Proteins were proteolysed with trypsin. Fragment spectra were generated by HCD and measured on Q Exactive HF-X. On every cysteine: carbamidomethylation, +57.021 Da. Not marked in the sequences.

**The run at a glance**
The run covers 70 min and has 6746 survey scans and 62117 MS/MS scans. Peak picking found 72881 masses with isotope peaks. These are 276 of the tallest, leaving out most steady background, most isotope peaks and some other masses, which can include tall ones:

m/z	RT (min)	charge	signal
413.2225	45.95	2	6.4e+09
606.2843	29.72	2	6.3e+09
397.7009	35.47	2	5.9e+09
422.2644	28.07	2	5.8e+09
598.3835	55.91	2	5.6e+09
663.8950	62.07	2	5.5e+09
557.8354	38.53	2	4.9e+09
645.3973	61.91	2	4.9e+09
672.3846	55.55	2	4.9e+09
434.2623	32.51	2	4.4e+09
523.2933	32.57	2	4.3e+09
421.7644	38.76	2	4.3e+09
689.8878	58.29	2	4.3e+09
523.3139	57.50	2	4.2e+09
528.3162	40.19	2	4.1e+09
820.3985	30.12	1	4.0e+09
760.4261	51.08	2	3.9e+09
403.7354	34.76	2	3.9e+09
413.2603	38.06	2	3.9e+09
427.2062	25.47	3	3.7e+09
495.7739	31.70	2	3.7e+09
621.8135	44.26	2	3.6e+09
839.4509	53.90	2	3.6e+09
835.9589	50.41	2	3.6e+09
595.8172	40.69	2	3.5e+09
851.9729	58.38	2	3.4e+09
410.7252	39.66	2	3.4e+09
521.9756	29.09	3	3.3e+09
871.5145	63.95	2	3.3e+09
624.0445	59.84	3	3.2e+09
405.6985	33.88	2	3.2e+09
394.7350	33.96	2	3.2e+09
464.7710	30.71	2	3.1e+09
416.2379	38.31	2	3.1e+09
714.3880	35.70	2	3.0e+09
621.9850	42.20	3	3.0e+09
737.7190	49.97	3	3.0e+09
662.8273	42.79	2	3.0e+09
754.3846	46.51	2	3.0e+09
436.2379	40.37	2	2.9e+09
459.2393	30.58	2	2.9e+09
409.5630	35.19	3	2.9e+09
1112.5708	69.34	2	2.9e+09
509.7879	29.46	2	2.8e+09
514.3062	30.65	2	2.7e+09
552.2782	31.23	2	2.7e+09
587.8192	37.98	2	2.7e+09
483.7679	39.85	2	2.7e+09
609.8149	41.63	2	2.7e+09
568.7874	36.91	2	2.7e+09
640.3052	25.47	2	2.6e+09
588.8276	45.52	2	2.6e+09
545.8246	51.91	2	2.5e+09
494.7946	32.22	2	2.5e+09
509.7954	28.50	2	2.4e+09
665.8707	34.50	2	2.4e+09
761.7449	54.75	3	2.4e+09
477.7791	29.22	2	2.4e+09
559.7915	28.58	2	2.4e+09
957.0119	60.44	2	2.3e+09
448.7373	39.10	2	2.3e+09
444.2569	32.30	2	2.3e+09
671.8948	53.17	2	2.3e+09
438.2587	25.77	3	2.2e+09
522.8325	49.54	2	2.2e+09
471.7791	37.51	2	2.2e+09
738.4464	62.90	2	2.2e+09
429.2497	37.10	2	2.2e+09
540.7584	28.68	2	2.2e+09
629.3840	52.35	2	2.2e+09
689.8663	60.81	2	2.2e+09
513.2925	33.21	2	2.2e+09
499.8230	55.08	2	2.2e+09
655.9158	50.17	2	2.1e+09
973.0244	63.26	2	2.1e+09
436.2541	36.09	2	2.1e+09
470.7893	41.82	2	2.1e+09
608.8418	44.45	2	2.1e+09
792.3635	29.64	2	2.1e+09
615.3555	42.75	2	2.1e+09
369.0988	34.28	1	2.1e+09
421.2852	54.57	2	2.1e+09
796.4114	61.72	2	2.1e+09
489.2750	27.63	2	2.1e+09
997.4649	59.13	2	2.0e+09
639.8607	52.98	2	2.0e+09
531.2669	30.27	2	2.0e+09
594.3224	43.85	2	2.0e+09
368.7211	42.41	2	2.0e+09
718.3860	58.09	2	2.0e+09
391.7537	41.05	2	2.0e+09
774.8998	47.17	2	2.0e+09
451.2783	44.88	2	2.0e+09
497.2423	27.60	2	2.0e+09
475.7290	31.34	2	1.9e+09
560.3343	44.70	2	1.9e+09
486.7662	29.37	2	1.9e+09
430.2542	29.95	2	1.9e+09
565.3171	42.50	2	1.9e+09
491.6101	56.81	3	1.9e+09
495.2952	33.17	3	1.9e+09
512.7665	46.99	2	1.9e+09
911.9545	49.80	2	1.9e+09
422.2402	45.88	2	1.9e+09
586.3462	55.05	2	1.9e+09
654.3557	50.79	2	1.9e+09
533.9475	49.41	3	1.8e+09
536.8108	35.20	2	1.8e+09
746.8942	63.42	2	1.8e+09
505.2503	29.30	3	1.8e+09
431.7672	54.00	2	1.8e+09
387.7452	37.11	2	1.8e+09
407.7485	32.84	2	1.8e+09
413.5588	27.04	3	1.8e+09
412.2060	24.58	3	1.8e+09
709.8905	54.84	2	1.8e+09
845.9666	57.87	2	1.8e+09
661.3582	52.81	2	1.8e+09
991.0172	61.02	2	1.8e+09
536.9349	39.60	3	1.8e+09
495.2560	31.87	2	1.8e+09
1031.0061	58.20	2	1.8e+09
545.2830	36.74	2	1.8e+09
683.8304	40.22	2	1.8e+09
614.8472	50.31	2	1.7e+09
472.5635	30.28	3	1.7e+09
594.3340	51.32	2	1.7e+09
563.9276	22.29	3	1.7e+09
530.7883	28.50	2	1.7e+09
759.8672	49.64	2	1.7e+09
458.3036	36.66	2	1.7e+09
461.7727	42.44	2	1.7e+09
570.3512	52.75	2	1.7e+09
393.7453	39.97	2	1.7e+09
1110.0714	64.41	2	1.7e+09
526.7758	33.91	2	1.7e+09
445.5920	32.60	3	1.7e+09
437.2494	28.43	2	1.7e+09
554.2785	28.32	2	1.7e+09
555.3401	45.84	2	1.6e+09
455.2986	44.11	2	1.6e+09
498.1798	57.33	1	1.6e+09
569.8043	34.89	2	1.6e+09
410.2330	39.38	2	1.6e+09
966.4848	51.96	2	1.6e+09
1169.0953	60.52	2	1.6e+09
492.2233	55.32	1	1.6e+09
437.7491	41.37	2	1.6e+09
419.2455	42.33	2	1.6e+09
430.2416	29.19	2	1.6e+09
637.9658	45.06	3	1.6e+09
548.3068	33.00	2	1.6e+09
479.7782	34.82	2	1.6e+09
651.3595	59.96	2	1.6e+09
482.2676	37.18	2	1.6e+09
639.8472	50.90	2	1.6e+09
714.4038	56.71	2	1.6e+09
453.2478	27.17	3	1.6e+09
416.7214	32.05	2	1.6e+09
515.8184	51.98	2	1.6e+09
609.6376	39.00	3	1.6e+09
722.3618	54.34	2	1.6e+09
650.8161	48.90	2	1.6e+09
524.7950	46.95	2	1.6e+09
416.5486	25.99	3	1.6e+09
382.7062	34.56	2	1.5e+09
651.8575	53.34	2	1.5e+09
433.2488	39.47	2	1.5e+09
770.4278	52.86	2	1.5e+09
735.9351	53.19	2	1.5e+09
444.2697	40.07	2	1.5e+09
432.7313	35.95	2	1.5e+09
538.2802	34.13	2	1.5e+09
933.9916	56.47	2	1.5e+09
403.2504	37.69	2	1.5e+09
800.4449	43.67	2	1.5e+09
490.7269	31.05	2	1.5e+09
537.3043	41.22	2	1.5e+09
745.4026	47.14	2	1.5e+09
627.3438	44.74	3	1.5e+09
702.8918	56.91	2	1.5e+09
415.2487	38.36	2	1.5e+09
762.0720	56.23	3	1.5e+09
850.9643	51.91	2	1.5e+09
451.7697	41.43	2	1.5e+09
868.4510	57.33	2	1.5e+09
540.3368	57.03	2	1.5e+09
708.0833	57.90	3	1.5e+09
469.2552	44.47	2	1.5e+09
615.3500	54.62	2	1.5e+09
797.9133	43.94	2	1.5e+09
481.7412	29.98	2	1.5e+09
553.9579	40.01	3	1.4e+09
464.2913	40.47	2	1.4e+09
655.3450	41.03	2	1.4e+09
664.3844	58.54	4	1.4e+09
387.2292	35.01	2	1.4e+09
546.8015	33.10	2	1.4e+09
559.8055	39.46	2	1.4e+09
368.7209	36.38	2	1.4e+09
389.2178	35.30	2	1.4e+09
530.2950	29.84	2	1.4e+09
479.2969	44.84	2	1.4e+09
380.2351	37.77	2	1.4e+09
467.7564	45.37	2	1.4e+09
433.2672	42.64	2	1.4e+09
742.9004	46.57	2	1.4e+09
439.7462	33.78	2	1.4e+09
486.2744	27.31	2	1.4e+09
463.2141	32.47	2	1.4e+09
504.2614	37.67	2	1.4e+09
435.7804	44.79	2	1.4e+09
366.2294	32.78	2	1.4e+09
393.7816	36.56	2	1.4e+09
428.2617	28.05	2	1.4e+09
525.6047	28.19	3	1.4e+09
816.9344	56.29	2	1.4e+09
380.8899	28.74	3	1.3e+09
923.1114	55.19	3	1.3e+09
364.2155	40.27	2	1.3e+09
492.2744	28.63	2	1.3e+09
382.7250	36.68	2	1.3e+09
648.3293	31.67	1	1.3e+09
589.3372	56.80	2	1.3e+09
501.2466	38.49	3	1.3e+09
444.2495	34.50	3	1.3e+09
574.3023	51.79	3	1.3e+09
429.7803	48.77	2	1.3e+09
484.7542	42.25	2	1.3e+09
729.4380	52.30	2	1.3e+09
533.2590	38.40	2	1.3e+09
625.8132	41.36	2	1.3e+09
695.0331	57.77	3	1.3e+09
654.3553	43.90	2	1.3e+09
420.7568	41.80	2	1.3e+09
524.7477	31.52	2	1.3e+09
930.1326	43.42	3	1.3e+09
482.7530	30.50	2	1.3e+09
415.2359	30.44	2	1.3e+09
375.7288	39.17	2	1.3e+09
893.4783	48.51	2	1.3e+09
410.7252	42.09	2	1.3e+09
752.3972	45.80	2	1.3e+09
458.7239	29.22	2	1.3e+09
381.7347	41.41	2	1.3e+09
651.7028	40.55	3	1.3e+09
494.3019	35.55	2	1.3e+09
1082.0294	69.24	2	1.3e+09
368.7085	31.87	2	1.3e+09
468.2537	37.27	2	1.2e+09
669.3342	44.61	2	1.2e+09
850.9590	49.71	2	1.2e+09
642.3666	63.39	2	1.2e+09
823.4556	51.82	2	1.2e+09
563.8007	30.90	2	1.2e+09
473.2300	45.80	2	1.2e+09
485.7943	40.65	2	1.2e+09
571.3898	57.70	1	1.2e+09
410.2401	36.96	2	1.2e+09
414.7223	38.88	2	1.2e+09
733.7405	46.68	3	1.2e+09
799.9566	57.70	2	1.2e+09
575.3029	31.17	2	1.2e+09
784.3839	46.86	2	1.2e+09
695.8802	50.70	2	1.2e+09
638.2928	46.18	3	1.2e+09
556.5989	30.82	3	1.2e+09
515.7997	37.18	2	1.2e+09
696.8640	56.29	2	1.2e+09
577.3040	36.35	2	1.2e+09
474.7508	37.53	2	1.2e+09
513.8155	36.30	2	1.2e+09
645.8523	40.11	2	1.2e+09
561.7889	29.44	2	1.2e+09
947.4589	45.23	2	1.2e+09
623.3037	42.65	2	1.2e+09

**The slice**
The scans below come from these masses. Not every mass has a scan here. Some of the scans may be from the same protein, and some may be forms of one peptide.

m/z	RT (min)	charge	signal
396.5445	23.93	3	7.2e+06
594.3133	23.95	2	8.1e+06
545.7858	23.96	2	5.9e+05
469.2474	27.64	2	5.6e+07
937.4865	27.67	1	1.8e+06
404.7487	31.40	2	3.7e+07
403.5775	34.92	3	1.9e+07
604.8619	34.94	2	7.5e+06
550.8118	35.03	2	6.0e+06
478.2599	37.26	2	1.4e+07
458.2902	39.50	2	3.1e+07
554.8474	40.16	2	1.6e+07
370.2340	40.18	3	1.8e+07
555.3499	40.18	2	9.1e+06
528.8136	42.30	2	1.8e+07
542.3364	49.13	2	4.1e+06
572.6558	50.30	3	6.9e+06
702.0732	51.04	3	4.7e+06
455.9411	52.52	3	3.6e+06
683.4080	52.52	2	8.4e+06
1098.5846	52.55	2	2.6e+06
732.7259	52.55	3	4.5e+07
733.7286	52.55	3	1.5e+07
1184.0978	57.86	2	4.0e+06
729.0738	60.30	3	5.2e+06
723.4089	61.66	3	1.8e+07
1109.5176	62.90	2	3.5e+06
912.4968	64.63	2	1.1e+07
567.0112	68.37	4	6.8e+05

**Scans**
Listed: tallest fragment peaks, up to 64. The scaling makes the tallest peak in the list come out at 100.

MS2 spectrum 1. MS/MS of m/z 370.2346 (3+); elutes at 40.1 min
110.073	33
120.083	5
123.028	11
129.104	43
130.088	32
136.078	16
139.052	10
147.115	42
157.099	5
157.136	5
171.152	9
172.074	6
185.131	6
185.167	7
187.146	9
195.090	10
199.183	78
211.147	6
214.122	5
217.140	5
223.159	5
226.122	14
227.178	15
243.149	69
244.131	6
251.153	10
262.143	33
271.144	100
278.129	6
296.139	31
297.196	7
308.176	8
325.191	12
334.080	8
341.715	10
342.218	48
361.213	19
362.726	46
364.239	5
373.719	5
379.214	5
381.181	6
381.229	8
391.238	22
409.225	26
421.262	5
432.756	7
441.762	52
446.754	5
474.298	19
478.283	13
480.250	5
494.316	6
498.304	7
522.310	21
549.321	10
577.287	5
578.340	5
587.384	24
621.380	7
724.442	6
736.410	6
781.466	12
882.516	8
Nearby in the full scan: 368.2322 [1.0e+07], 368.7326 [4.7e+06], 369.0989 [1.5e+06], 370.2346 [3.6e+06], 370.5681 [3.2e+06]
Best candidate: LITGHLIVDK
Assignment confidence: 99%
Labelled peaks:
  147.115 y1+
  262.143 y2+
  361.213 y3+
  474.298 y4+
  587.384 y5+
  724.442 y6+
  362.726 y6++
  781.466 y7+
  391.238 y7++
  882.516 y8+
  441.762 y8++
  498.304 y9++
  227.178 b2+
  522.310 b5+
  129.104 y1-H2O+
  130.088 y1-NH3+
  244.131 y2-H2O+
  432.756 y8-H2O++
  199.183 a2+
  494.316 a5+
  195.090 internal-GH
  223.159 internal-HL-CO
  251.153 internal-HL
  278.129 internal-TGH-H2O
  296.139 internal-TGH
  308.176 internal-GHL
  364.239 internal-HLI
  409.225 internal-ITGH
  421.262 internal-GHLI
  110.073 Imm-H

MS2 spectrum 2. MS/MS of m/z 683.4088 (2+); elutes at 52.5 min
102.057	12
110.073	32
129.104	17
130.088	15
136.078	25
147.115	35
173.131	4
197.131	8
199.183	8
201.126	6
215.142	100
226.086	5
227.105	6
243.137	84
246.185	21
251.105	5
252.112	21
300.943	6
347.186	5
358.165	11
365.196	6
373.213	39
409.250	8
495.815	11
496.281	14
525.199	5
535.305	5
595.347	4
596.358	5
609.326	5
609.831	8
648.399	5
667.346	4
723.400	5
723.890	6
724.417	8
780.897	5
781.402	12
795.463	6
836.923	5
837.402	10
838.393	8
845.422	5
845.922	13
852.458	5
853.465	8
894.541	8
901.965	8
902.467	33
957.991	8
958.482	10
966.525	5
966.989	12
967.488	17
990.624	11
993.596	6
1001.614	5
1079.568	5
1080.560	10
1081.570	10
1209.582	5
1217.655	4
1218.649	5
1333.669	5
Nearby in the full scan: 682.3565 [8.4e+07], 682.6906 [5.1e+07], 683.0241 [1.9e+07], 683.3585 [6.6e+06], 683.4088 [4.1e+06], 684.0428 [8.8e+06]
Best candidate: HNIAVLFVVPEK
Assignment confidence: 99%
Labelled peaks:
  147.115 y1+
  373.213 y3+
  1001.614 y9+
  252.112 b2+
  365.196 b3+
  535.305 b5+
  648.399 b6+
  795.463 b7+
  894.541 b8+
  993.596 b9+
  129.104 y1-H2O+
  130.088 y1-NH3+
  347.186 b3-H2O+
  102.057 Imm-E
  110.073 Imm-H

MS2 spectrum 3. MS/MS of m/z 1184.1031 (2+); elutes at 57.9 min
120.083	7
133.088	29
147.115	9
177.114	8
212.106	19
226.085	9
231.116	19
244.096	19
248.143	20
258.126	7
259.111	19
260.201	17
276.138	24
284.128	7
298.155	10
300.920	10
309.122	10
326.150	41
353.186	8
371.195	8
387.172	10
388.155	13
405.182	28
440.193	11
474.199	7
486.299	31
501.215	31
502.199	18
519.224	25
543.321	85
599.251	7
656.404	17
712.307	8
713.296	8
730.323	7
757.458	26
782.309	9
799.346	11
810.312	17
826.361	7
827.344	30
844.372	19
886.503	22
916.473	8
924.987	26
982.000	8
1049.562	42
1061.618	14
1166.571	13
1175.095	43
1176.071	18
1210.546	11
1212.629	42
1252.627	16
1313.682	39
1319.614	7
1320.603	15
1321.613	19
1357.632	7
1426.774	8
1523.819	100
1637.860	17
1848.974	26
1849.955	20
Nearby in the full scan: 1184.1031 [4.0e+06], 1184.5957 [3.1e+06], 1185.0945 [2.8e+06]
Best candidate: QFENPNNPLTYYETLGPEIK
Assignment confidence: 90%
Labelled peaks:
  147.115 y1+
  260.201 y2+
  486.299 y4+
  543.321 y5+
  656.404 y6+
  757.458 y7+
  886.503 y8+
  1049.562 y9+
  1212.629 y10+
  1313.682 y11+
  1426.774 y12+
  1523.819 y13+
  1637.860 y14+
  1848.974 y16+
  924.987 y16++
  982.000 y17++
  276.138 b2+
  405.182 b3+
  519.224 b4+
  730.323 b6+
  844.372 b7+
  916.473 y16-NH3++
  258.126 b2-H2O+
  259.111 b2-NH3+
  387.172 b3-H2O+
  388.155 b3-NH3+
  501.215 b4-H2O+
  502.199 b4-NH3+
  599.251 b5-NH3+
  712.307 b6-H2O+
  713.296 b6-NH3+
  826.361 b7-H2O+
  827.344 b7-NH3+
  248.143 a2+
  1175.095 precursor-H2O++
  212.106 internal-NP
  226.085 internal-EN-H2O
  244.096 internal-EN
  284.128 internal-GPE
  326.150 internal-NPN
  440.193 internal-NPNN
  120.083 Imm-F

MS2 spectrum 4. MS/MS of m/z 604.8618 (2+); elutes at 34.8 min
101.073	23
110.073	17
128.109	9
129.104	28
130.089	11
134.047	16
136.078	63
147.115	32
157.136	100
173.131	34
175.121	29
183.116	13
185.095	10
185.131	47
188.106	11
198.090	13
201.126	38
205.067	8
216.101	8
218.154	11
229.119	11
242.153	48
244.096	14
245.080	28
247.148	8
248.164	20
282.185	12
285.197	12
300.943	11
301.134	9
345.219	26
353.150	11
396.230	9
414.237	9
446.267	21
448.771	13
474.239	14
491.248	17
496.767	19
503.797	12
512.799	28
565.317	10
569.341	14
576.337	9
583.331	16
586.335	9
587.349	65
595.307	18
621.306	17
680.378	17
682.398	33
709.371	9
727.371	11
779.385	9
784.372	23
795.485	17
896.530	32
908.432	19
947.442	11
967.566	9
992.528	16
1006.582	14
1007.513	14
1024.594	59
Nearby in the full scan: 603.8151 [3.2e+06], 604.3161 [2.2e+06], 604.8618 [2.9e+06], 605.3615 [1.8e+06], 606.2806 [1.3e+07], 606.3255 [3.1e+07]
Best candidate: ALGATIVHTPTK
Assignment confidence: 99%
Labelled peaks:
  147.115 y1+
  248.164 y2+
  345.219 y3+
  446.267 y4+
  583.331 y5+
  682.398 y6+
  795.485 y7+
  896.530 y8+
  448.771 y8++
  967.566 y9+
  1024.594 y10+
  512.799 y10++
  569.341 y11++
  185.131 b2+
  242.153 b3+
  414.237 b5+
  129.104 y1-H2O+
  130.089 y1-NH3+
  565.317 y5-H2O+
  1006.582 y10-H2O+
  503.797 y10-H2O++
  396.230 b5-H2O+
  157.136 a2+
  110.073 Imm-H

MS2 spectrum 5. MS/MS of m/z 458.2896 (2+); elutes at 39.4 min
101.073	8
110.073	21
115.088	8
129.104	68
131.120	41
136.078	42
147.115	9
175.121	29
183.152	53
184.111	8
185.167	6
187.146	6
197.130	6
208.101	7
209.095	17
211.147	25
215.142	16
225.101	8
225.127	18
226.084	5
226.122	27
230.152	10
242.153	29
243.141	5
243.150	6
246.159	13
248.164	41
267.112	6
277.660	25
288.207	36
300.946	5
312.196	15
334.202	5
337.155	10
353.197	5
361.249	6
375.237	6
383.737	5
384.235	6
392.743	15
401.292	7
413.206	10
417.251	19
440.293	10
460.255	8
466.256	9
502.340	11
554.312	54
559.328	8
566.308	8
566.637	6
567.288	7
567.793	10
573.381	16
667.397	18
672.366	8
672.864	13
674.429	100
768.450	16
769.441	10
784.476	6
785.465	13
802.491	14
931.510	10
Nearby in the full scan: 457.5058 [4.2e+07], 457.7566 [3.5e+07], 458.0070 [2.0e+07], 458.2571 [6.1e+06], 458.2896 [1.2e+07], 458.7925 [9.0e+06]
Best candidate: IQTATLIR
Assignment confidence: 99%
Labelled peaks:
  175.121 y1+
  288.207 y2+
  401.292 y3+
  502.340 y4+
  573.381 y5+
  674.429 y6+
  802.491 y7+
  242.153 b2+
  784.476 y7-H2O+
  785.465 y7-NH3+
  392.743 y7-H2O++
  225.127 b2-NH3+
  101.073 Imm-Q
Probably co-isolated: IQNKPISDYTIHELR, 4+, precursor 457.51. Ions: y3+ 417.251, y4+ 554.312, y5+ 667.397, y6+ 768.450, y7+ 931.510

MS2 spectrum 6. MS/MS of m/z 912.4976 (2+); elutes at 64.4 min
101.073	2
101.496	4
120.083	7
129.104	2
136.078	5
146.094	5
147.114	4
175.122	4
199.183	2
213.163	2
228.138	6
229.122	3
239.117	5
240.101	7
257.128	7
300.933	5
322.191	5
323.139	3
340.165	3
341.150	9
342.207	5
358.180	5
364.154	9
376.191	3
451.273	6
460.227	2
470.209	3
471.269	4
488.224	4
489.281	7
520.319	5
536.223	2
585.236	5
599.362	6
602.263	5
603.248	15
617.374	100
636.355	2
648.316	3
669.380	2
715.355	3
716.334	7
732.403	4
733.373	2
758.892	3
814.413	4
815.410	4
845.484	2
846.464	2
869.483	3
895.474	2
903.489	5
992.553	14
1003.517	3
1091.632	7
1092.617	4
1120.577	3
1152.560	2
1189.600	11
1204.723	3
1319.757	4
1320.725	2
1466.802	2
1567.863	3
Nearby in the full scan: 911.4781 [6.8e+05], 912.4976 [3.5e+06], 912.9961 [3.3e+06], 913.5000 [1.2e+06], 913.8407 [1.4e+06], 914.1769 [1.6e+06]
Best candidate: QQTFDLVFLDPPYLK
Assignment confidence: 99%
Labelled peaks:
  147.114 y1+
  520.319 y4+
  617.374 y5+
  732.403 y6+
  845.484 y7+
  992.553 y8+
  1091.632 y9+
  1204.723 y10+
  1319.757 y11+
  1466.802 y12+
  1567.863 y13+
  257.128 b2+
  358.180 b3+
  129.104 y1-H2O+
  239.117 b2-H2O+
  240.101 b2-NH3+
  340.165 b3-H2O+
  341.150 b3-NH3+
  488.224 b4-NH3+
  602.263 b5-H2O+
  603.248 b5-NH3+
  715.355 b6-H2O+
  716.334 b6-NH3+
  814.413 b7-H2O+
  815.410 b7-NH3+
  1189.600 b10-H2O+
  101.073 a1+
  903.489 precursor-H2O++
  213.163 internal-LV
  229.122 internal-DL
  364.154 internal-TFD
  376.191 internal-FDL
  471.269 internal-PPYL
  120.083 Imm-F
  136.078 Imm-Y

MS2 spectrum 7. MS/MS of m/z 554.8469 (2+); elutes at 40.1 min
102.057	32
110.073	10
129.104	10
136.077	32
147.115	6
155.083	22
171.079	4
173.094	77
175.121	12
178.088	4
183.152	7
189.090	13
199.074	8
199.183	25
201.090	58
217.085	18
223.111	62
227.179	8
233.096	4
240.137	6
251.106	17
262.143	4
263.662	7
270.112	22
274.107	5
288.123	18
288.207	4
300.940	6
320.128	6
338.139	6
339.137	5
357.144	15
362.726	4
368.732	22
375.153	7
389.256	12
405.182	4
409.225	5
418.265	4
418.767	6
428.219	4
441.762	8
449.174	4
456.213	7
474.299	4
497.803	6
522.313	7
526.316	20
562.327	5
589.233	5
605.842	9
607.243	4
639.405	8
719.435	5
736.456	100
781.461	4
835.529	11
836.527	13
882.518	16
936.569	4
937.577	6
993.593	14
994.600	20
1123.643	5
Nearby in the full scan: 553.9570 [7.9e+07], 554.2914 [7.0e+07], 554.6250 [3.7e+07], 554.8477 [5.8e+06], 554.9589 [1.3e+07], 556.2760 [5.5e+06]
The same neutral mass as scan 1, in a different charge state and at about the same time. Recurring here: that scan's b5+, y1+, y2+, y4+, y6++, y7+, y8+ and y8++.
Best candidate: LITGHLIVDK
Assignment confidence: 90%
Labelled peaks:
  147.115 y1+
  262.143 y2+
  474.299 y4+
  362.726 y6++
  781.461 y7+
  882.518 y8+
  441.762 y8++
  227.179 b2+
  522.313 b5+
  129.104 y1-H2O+
  199.183 a2+
  110.073 Imm-H
Probably co-isolated: AESYSEGTVPLHTLR, 3+, precursor 553.96. Ions: y1+ 175.121, b2+ 201.090, b3+ 288.123, y2+ 288.207, y3+ 389.256, y4+ 526.316, y5+ 639.405, y6+ 736.456, y7+ 835.529, y8+ 936.569, y9+ 993.593

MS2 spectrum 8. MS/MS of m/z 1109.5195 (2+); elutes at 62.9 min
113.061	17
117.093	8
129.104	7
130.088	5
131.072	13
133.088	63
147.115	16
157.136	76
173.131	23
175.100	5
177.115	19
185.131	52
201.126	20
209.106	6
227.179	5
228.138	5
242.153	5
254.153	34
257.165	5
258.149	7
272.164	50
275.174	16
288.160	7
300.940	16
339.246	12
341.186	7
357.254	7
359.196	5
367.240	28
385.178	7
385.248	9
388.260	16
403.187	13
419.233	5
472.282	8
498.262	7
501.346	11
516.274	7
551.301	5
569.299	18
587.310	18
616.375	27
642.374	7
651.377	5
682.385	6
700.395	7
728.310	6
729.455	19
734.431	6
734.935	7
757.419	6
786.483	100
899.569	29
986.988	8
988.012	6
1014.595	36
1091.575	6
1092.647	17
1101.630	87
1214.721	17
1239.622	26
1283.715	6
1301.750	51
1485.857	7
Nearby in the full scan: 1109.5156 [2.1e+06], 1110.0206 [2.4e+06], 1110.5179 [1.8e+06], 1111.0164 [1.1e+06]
Best candidate: none found

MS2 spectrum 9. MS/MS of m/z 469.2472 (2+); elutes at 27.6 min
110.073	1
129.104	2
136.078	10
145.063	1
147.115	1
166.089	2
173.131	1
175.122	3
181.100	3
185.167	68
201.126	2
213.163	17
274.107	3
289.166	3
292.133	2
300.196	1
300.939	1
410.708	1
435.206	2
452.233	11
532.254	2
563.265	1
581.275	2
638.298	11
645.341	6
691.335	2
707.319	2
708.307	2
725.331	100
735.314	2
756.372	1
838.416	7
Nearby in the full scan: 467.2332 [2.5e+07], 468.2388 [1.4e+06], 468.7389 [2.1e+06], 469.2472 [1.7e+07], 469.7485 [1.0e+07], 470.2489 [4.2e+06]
Best candidate: VISGEYGGR
Assignment confidence: 99%
Labelled peaks:
  175.122 y1+
  289.166 y3+
  452.233 y4+
  581.275 y5+
  638.298 y6+
  725.331 y7+
  838.416 y8+
  213.163 b2+
  300.196 b3+
  435.206 y4-NH3+
  563.265 y5-H2O+
  707.319 y7-H2O+
  708.307 y7-NH3+
  410.708 y8-H2O++
  185.167 a2+
  145.063 internal-SG
  173.131 internal-IS-CO
  201.126 internal-IS
  274.107 internal-SGE
  136.078 Imm-Y

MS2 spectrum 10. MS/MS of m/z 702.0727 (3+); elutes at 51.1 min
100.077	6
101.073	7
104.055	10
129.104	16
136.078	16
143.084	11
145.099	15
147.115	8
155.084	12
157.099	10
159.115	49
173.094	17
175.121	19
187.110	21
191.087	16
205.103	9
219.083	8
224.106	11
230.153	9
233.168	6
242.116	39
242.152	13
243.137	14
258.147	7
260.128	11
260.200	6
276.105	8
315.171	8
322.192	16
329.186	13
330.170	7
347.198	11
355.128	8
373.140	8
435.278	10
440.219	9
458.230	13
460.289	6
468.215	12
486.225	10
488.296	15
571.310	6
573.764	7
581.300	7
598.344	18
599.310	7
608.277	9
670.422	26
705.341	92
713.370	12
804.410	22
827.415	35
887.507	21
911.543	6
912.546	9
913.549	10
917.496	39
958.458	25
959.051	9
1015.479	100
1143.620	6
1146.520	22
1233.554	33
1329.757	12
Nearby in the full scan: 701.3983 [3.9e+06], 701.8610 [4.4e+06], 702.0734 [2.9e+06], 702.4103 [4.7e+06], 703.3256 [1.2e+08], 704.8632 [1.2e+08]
Best candidate: SVTGSITKPASLYQPLAEIK picked at isotope +1
Assignment confidence: 65%
Next best: something unlisted (35%)
Labelled peaks:
  147.115 y1+
  260.200 y2+
  670.422 y6+
  1329.757 y12+
  959.051 y18++
  187.110 b2+
  129.104 y1-H2O+
  159.115 a2+
  101.073 Imm-Q
  136.078 Imm-Y

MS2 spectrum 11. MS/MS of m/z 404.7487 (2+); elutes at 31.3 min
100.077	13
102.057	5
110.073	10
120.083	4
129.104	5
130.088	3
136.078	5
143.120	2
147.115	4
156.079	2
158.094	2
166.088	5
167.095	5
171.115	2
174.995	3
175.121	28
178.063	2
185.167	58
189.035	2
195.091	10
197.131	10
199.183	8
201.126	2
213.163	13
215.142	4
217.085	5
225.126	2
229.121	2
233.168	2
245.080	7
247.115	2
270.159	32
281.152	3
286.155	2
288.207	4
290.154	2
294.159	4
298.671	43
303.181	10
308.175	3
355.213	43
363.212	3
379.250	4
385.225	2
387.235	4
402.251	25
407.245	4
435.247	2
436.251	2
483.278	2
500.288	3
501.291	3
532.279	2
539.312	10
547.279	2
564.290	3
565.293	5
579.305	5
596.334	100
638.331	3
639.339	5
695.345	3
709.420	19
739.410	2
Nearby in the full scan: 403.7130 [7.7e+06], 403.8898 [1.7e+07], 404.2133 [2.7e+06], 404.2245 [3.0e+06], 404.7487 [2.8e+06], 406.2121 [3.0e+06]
Best candidate: not identified

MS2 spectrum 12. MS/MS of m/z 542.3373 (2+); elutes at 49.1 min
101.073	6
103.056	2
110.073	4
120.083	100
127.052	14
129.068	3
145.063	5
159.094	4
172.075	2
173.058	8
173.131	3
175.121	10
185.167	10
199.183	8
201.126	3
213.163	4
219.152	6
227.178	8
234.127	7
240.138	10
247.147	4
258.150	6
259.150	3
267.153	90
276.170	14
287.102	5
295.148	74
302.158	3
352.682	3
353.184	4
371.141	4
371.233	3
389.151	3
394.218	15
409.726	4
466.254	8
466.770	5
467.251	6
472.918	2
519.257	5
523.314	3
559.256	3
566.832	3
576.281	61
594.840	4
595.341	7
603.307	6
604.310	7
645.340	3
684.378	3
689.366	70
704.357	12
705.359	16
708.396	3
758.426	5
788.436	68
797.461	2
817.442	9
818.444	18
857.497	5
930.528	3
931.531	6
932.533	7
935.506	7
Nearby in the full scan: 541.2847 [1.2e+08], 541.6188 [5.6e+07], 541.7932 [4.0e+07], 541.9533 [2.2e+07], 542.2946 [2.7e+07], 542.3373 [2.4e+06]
Best candidate: ILVIEINNR
Assignment confidence: 90%
Labelled peaks:
  175.121 y1+
  645.340 y5+
  758.426 y6+
  857.497 y7+
  227.178 b2+
  199.183 a2+
Probably co-isolated: FFVLGNETR, 2+, precursor 541.79. Ions: y2+ 276.170, b2+ 295.148, b3+ 394.218, y4+ 519.257, y5+ 576.281, y6+ 689.366, y7+ 788.436, y8+ 935.506

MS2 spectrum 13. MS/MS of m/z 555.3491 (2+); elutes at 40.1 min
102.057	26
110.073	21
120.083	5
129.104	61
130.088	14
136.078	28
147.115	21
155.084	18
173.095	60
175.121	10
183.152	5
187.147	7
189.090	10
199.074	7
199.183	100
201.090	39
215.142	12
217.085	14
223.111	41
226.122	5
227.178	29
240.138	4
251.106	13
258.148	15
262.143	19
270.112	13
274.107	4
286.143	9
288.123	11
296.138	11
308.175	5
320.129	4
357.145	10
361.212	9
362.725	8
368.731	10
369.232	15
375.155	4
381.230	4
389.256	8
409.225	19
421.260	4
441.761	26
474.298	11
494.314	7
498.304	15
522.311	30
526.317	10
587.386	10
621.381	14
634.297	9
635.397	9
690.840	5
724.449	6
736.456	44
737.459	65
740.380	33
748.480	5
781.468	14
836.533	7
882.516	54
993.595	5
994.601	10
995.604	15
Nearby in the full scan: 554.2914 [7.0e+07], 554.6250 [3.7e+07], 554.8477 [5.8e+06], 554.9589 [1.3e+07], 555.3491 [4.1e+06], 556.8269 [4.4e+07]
Best candidate: LITGHLIVDK picked at isotope +1
Assignment confidence: 99%
Labelled peaks:
  147.115 y1+
  262.143 y2+
  361.212 y3+
  474.298 y4+
  587.386 y5+
  724.449 y6+
  362.725 y6++
  781.468 y7+
  882.516 y8+
  441.761 y8++
  995.604 y9+
  498.304 y9++
  227.178 b2+
  522.311 b5+
  635.397 b6+
  748.480 b7+
  129.104 y1-H2O+
  130.088 y1-NH3+
  199.183 a2+
  494.314 a5+
  296.138 internal-TGH
  308.175 internal-GHL
  409.225 internal-ITGH
  421.260 internal-GHLI
  110.073 Imm-H

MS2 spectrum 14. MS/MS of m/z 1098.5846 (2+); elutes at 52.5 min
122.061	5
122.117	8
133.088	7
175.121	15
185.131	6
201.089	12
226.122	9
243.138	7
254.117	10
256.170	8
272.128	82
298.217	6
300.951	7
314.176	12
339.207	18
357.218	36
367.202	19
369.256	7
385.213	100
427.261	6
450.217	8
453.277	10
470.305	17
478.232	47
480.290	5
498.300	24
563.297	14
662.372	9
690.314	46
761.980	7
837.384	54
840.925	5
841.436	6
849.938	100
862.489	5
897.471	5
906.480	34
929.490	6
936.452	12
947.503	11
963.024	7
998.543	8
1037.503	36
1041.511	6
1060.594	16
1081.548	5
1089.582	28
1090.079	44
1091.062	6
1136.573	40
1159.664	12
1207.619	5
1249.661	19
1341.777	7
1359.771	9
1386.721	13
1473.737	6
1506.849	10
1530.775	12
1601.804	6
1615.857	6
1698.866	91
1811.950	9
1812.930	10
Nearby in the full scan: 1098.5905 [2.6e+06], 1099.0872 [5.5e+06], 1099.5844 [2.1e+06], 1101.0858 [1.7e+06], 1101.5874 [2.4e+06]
Best candidate: EAAILPAGSHIVTVFPDSSER
Assignment confidence: 99%
Labelled peaks:
  175.121 y1+
  478.232 y4+
  690.314 y6+
  837.384 y7+
  936.452 y8+
  1037.503 y9+
  1136.573 y10+
  1249.661 y11+
  1386.721 y12+
  1530.775 y14+
  1601.804 y15+
  1698.866 y16+
  849.938 y16++
  1811.950 y17+
  906.480 y17++
  963.024 y18++
  998.543 y19++
  201.089 b2+
  272.128 b3+
  385.213 b4+
  498.300 b5+
  947.503 b10+
  1060.594 b11+
  1159.664 b12+
  1359.771 b14+
  1506.849 b15+
  840.925 y16-H2O++
  897.471 y17-H2O++
  254.117 b3-H2O+
  367.202 b4-H2O+
  480.290 b5-H2O+
  929.490 b10-H2O+
  1341.777 b14-H2O+
  357.218 a4+
  470.305 a5+
  1089.582 precursor-H2O++
  1090.079 precursor-NH3++
  185.131 internal-AI
  226.122 internal-PAG
  256.170 internal-AAI
  298.217 internal-AIL
  339.207 internal-LPAG
  369.256 internal-AAIL
  450.217 internal-PAGSH
  563.297 internal-PAGSHI

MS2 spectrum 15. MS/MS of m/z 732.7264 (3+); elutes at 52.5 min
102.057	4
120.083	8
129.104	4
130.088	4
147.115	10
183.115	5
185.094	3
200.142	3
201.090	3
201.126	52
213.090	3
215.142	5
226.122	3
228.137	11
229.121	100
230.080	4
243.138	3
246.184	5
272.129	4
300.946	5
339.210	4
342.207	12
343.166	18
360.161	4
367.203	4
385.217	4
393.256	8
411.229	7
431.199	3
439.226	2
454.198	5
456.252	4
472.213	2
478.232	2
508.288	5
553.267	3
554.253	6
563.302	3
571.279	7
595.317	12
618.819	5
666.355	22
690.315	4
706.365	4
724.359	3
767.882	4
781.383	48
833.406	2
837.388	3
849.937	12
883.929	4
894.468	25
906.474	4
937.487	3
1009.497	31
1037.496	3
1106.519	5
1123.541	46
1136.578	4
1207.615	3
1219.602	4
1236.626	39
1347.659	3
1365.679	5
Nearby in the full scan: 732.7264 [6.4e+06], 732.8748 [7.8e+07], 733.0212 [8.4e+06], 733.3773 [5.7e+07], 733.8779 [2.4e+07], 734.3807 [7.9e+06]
The same neutral mass as scan 14, in a different charge state and at about the same time. Shared peaks include that scan's b4+, y4+, y6+, y7+, y9+, y10+, y16++ and y17++.
Best candidate: EAAILPAGSHIVTVFPDSSER
Assignment confidence: 90%
Labelled peaks:
  478.232 y4+
  690.315 y6+
  837.388 y7+
  1037.496 y9+
  1136.578 y10+
  849.937 y16++
  906.474 y17++
  201.090 b2+
  272.129 b3+
  385.217 b4+
  367.203 b4-H2O+
  894.468 b18-H2O++
  102.057 a1+
  120.083 Imm-F
Probably co-isolated: VELNDLDASDFVK, 2+, precursor 732.87. Ions: y1+ 147.115, b2+ 229.121, y2+ 246.184, b3+ 342.207, y3+ 393.256, b4+ 456.252, b5+ 571.279, y5+ 595.317, y6+ 666.355, y7+ 781.383, y9+ 1009.497, y10+ 1123.541, y11+ 1236.626, y12+ 1365.679

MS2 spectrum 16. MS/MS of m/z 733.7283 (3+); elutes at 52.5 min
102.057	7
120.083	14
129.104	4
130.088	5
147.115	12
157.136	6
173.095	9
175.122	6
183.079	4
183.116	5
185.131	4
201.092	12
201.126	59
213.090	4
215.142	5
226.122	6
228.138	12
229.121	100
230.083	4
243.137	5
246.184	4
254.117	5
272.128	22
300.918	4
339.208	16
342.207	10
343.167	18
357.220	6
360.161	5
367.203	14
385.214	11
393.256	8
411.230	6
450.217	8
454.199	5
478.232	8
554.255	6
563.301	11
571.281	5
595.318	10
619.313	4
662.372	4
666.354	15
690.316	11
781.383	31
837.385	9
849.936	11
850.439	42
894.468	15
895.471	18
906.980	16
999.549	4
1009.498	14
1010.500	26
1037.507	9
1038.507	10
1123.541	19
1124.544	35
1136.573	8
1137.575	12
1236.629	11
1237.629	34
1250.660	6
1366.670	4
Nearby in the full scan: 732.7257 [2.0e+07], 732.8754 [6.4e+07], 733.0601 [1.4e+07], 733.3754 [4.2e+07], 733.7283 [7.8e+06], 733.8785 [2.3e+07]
Best candidate: EAAILPAGSHIVTVFPDSSER picked at isotope +3
Assignment confidence: 90%
Labelled peaks:
  175.122 y1+
  478.232 y4+
  690.316 y6+
  837.385 y7+
  1037.507 y9+
  1136.573 y10+
  849.936 y16++
  201.092 b2+
  272.128 b3+
  385.214 b4+
  183.079 b2-H2O+
  254.117 b3-H2O+
  367.203 b4-H2O+
  102.057 a1+
  173.095 a2+
  357.220 a4+
  120.083 Imm-F
  850.439 y16++ iso1
  1038.507 y9+ iso1
  1137.575 y10+ iso1

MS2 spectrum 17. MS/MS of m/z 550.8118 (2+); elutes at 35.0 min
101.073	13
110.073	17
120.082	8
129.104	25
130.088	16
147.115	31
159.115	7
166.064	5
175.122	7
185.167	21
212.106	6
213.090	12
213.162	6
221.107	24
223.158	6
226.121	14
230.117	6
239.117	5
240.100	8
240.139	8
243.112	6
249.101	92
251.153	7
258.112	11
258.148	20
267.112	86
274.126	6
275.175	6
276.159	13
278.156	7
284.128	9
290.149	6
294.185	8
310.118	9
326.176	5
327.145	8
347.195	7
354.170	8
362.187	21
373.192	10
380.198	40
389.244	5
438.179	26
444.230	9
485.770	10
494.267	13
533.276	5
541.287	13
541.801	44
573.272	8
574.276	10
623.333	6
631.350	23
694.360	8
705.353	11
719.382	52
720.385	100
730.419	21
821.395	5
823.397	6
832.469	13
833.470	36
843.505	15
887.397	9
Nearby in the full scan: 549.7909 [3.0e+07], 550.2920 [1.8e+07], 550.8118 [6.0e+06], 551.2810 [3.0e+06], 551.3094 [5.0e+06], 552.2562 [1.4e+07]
Best candidate: QEIVNQIEK
Assignment confidence: 90%
Labelled peaks:
  147.115 y1+
  276.159 y2+
  389.244 y3+
  631.350 y5+
  730.419 y6+
  843.505 y7+
  258.112 b2+
  129.104 y1-H2O+
  130.088 y1-NH3+
  258.148 y2-H2O+
  240.100 b2-H2O+
  354.170 b3-NH3+
  694.360 b6-H2O+
  101.073 a1+
  230.117 a2+
  541.801 precursor-H2O++

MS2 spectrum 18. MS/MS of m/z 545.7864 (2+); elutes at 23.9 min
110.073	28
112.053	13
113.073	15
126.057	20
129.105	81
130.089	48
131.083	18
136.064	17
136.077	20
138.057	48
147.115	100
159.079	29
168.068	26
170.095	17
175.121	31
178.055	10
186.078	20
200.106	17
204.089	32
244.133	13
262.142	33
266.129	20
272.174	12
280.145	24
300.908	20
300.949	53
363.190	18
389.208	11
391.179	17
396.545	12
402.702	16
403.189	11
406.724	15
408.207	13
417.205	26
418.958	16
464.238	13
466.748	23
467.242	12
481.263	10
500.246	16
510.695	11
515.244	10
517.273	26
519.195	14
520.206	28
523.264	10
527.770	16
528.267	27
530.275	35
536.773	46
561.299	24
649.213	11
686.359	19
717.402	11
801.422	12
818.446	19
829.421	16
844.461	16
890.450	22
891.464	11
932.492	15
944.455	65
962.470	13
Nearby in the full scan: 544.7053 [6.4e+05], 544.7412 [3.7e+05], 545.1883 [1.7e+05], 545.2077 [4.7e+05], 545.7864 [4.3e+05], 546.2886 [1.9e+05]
Best candidate: GTNTRPTTDK
Assignment confidence: 99%
Labelled peaks:
  147.115 y1+
  262.142 y2+
  363.190 y3+
  464.238 y4+
  561.299 y5+
  717.402 y6+
  818.446 y7+
  932.492 y8+
  466.748 y8++
  517.273 y9++
  159.079 b2+
  530.275 b5+
  829.421 b8+
  944.455 b9+
  129.105 y1-H2O+
  130.089 y1-NH3+
  244.133 y2-H2O+
  801.422 y7-NH3+
  131.083 a2+
  536.773 precursor-H2O++

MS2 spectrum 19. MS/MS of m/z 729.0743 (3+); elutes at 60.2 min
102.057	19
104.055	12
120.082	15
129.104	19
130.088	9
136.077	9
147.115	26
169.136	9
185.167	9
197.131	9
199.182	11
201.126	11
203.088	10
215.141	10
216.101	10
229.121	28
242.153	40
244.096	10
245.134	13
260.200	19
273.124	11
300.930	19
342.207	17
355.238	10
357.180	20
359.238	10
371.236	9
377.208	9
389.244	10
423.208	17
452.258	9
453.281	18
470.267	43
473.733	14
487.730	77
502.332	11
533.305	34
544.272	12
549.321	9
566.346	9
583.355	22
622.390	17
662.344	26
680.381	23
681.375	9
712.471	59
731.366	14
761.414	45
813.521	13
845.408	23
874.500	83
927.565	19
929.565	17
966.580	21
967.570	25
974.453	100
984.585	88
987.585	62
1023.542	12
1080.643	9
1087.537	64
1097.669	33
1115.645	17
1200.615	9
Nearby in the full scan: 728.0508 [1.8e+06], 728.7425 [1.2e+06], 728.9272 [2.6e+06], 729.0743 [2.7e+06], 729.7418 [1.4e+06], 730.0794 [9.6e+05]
Best candidate: MLFH[+15.9949]SVNELIGNTPLLEIK picked at isotope +1
Assignment confidence: 80%
Next best: M[+15.9949]LFHSVNELIGNTPLLEIK picked at isotope +1 (20%)
Labelled peaks (best match):
  147.115 y1+
  260.200 y2+
  389.244 y3+
  502.332 y4+
  712.471 y6+
  813.521 y7+
  927.565 y8+
  984.585 y9+
  1097.669 y10+
  245.134 b2+
  731.366 b6+
  845.408 b7+
  423.208 b7++
  974.453 b8+
  487.730 b8++
  1087.537 b9+
  544.272 b9++
  1200.615 b10+
  129.104 y1-H2O+
  130.088 y1-NH3+
  371.236 y3-H2O+
  966.580 y9-H2O+
  967.570 y9-NH3+
  1080.643 y10-NH3+
  357.180 b6-H2O++
  216.101 internal-NT
  244.096 internal-NE
  273.124 internal-GNT
  470.267 internal-NELI
  102.057 Imm-E
  104.055 Imm-M
  120.082 Imm-F

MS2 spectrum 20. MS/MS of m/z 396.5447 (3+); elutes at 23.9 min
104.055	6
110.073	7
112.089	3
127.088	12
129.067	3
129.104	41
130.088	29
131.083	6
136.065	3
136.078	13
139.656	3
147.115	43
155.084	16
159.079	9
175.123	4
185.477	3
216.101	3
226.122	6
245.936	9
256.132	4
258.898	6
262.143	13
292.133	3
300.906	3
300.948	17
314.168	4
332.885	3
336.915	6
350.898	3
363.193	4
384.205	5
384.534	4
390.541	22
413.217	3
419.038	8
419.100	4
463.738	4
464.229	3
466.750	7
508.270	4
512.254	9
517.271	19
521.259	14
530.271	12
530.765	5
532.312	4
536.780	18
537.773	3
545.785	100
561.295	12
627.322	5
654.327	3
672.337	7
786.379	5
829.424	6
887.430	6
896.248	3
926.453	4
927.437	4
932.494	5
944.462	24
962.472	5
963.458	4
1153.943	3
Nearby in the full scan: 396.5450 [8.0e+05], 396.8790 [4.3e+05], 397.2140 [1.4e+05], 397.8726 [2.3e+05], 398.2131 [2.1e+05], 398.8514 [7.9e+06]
Against scan 18, this peptide measures about 97.05 Da heavier. The two peak together, so the shorter may have broken off the longer in the ion source. Recurring here: that scan's y1+, y2+, y3+, y5+, y8+, y8++ and y9++. Moved by the same mass: scan 18's b2+ to 256.132 (b3+ here).
Best candidate: PGTNTRPTTDK
Assignment confidence: 99%
Labelled peaks:
  147.115 y1+
  262.143 y2+
  363.193 y3+
  561.295 y5+
  932.494 y8+
  466.750 y8++
  517.271 y9++
  545.785 y10++
  155.084 b2+
  256.132 b3+
  314.168 b6++
  413.217 b8++
  521.259 b10++
  129.104 y1-H2O+
  130.088 y1-NH3+
  508.270 y9-H2O++
  536.780 y10-H2O++
  512.254 b10-H2O++
  127.088 a2+
  390.541 precursor-H2O+++
  131.083 internal-GT-CO
  159.079 internal-GT
  216.101 internal-TN
  112.089 Imm-R-NH3

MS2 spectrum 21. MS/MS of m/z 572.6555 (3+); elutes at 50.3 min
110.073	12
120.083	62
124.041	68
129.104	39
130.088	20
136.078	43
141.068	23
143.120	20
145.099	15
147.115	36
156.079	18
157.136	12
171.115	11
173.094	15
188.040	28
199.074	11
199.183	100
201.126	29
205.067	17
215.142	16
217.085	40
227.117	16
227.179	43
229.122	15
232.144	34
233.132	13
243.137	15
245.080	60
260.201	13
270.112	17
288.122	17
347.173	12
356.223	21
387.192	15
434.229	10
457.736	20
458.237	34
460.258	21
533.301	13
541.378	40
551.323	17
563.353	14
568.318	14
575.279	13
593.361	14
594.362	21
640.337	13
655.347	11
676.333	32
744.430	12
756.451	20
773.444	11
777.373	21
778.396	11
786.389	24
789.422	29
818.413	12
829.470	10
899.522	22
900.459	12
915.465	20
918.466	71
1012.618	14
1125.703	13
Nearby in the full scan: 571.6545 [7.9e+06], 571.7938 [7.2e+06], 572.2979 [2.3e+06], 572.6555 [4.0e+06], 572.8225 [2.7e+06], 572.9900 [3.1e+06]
Best candidate: GM[+15.9949]DTAVLIDKDPLALK
Assignment confidence: 90%
Labelled peaks:
  147.115 y1+
  260.201 y2+
  541.378 y5+
  1012.618 y9+
  1125.703 y10+
  563.353 y10++
  756.451 y14++
  205.067 b2+
  129.104 y1-H2O+
  130.088 y1-NH3+
  141.068 b2-CH4SO+
  640.337 b7-CH4SO+
  551.323 precursor-CH4SO+++

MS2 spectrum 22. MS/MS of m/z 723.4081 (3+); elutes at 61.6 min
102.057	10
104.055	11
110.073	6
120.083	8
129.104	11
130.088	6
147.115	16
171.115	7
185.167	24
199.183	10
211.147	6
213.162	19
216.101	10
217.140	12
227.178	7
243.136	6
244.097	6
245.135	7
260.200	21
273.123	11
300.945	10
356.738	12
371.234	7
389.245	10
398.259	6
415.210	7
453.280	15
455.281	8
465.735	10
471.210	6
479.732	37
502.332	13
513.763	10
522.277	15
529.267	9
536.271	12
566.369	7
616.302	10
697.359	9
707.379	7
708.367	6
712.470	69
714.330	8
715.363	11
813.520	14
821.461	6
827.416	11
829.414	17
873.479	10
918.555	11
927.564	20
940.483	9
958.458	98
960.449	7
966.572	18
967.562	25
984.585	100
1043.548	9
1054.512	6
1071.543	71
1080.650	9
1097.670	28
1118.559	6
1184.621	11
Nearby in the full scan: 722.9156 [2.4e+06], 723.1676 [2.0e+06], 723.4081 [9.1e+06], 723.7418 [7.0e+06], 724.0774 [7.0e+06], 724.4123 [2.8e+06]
Best candidate: MLFHSVNELIGNTPLLEIK
Assignment confidence: 99%
Labelled peaks:
  147.115 y1+
  260.200 y2+
  389.245 y3+
  502.332 y4+
  712.470 y6+
  356.738 y6++
  813.520 y7+
  927.564 y8+
  984.585 y9+
  1097.670 y10+
  245.135 b2+
  529.267 b4+
  616.302 b5+
  715.363 b6+
  829.414 b7+
  415.210 b7++
  958.458 b8+
  479.732 b8++
  1071.543 b9+
  536.271 b9++
  1184.621 b10+
  129.104 y1-H2O+
  130.088 y1-NH3+
  371.234 y3-H2O+
  398.259 y7-H2O++
  455.281 y8-H2O++
  966.572 y9-H2O+
  967.562 y9-NH3+
  1080.650 y10-NH3+
  697.359 b6-H2O+
  1054.512 b9-NH3+
  217.140 a2+
  1043.548 a9+
  171.115 internal-IG
  199.183 internal-LI-CO
  211.147 internal-PL
  216.101 internal-NT
  227.178 internal-LI
  243.136 internal-EL
  244.097 internal-NE
  273.123 internal-GNT
  453.280 internal-PLLE
  102.057 Imm-E
  104.055 Imm-M
  110.073 Imm-H
  120.083 Imm-F

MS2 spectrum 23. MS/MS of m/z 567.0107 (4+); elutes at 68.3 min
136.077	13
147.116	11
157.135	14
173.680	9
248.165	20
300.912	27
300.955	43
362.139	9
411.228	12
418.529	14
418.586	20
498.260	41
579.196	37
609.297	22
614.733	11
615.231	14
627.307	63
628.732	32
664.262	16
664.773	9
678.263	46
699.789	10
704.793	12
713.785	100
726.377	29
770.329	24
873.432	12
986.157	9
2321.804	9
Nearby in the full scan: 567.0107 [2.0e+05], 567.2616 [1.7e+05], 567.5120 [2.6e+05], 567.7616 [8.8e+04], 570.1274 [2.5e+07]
Best candidate: not identified

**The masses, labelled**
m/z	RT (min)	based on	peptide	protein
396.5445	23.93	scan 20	PGTNTRPTTDK	rsmD
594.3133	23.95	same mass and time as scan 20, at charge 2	PGTNTRPTTDK	rsmD
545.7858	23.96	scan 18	GTNTRPTTDK	rsmD
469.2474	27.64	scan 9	VISGEYGGR	rsmD
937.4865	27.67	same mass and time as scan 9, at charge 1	VISGEYGGR	rsmD
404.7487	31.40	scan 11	unlabelled	-
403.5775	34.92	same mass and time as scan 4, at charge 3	ALGATIVHTPTK	Cysteine synthase (A0A2R8A4B0)
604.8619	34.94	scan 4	ALGATIVHTPTK	Cysteine synthase (A0A2R8A4B0)
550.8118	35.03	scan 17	QEIVNQIEK	rsmD
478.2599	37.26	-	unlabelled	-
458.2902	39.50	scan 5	IQTATLIR	rsmD
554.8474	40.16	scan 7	LITGHLIVDK	rsmD
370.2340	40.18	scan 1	LITGHLIVDK	rsmD
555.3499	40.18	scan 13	LITGHLIVDK picked at isotope +1	rsmD
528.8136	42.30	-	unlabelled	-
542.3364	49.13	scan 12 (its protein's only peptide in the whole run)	ILVIEINNR	NfeD family protein (A0AAW8RAA7) (rests on one peptide)
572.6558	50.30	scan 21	GM[+15.9949]DTAVLIDKDPLALK	rsmD
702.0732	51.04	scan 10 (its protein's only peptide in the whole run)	SVTGSITKPASLYQPLAEIK picked at isotope +1 (uncertain)	NfeD family protein (A0AAW8RAA7), if the peptide is right (rests on one peptide)
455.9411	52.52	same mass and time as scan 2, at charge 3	HNIAVLFVVPEK	Cysteine synthase (A0A2R8A4B0)
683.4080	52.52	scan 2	HNIAVLFVVPEK	Cysteine synthase (A0A2R8A4B0)
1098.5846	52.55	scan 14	EAAILPAGSHIVTVFPDSSER	Cysteine synthase (A0A2R8A4B0)
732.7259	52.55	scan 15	EAAILPAGSHIVTVFPDSSER	Cysteine synthase (A0A2R8A4B0)
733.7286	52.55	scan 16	EAAILPAGSHIVTVFPDSSER picked at isotope +3	Cysteine synthase (A0A2R8A4B0)
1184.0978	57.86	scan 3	QFENPNNPLTYYETLGPEIK	Cysteine synthase (A0A2R8A4B0)
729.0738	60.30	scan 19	MLFH[+15.9949]SVNELIGNTPLLEIK picked at isotope +1 (site uncertain)	Cysteine synthase (A0A2R8A4B0)
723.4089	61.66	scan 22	MLFHSVNELIGNTPLLEIK	Cysteine synthase (A0A2R8A4B0)
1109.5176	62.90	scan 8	unlabelled	-
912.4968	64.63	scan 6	QQTFDLVFLDPPYLK	rsmD
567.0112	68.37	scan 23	unlabelled	-

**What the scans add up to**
- Scans 1, 5, 6, 7, 9, 13, 17, 18, 20 and 21: 8 peptides of 16S rRNA (Guanine(966)-N(2))-methyltransferase RsmD (rsmD, A0A2R8A0U7). These scans cover residues 3-11, 17-27, 63-78, 111-144 and 161-168 of its 188 residues.
- Scans 2, 3, 4, 14, 15, 16, 19 and 22: 5 peptides of Cysteine synthase (CKN69_02745, A0A2R8A4B0). These scans cover residues 1-19, 85-96, 107-118, 143-162 and 276-296 of its 304 residues.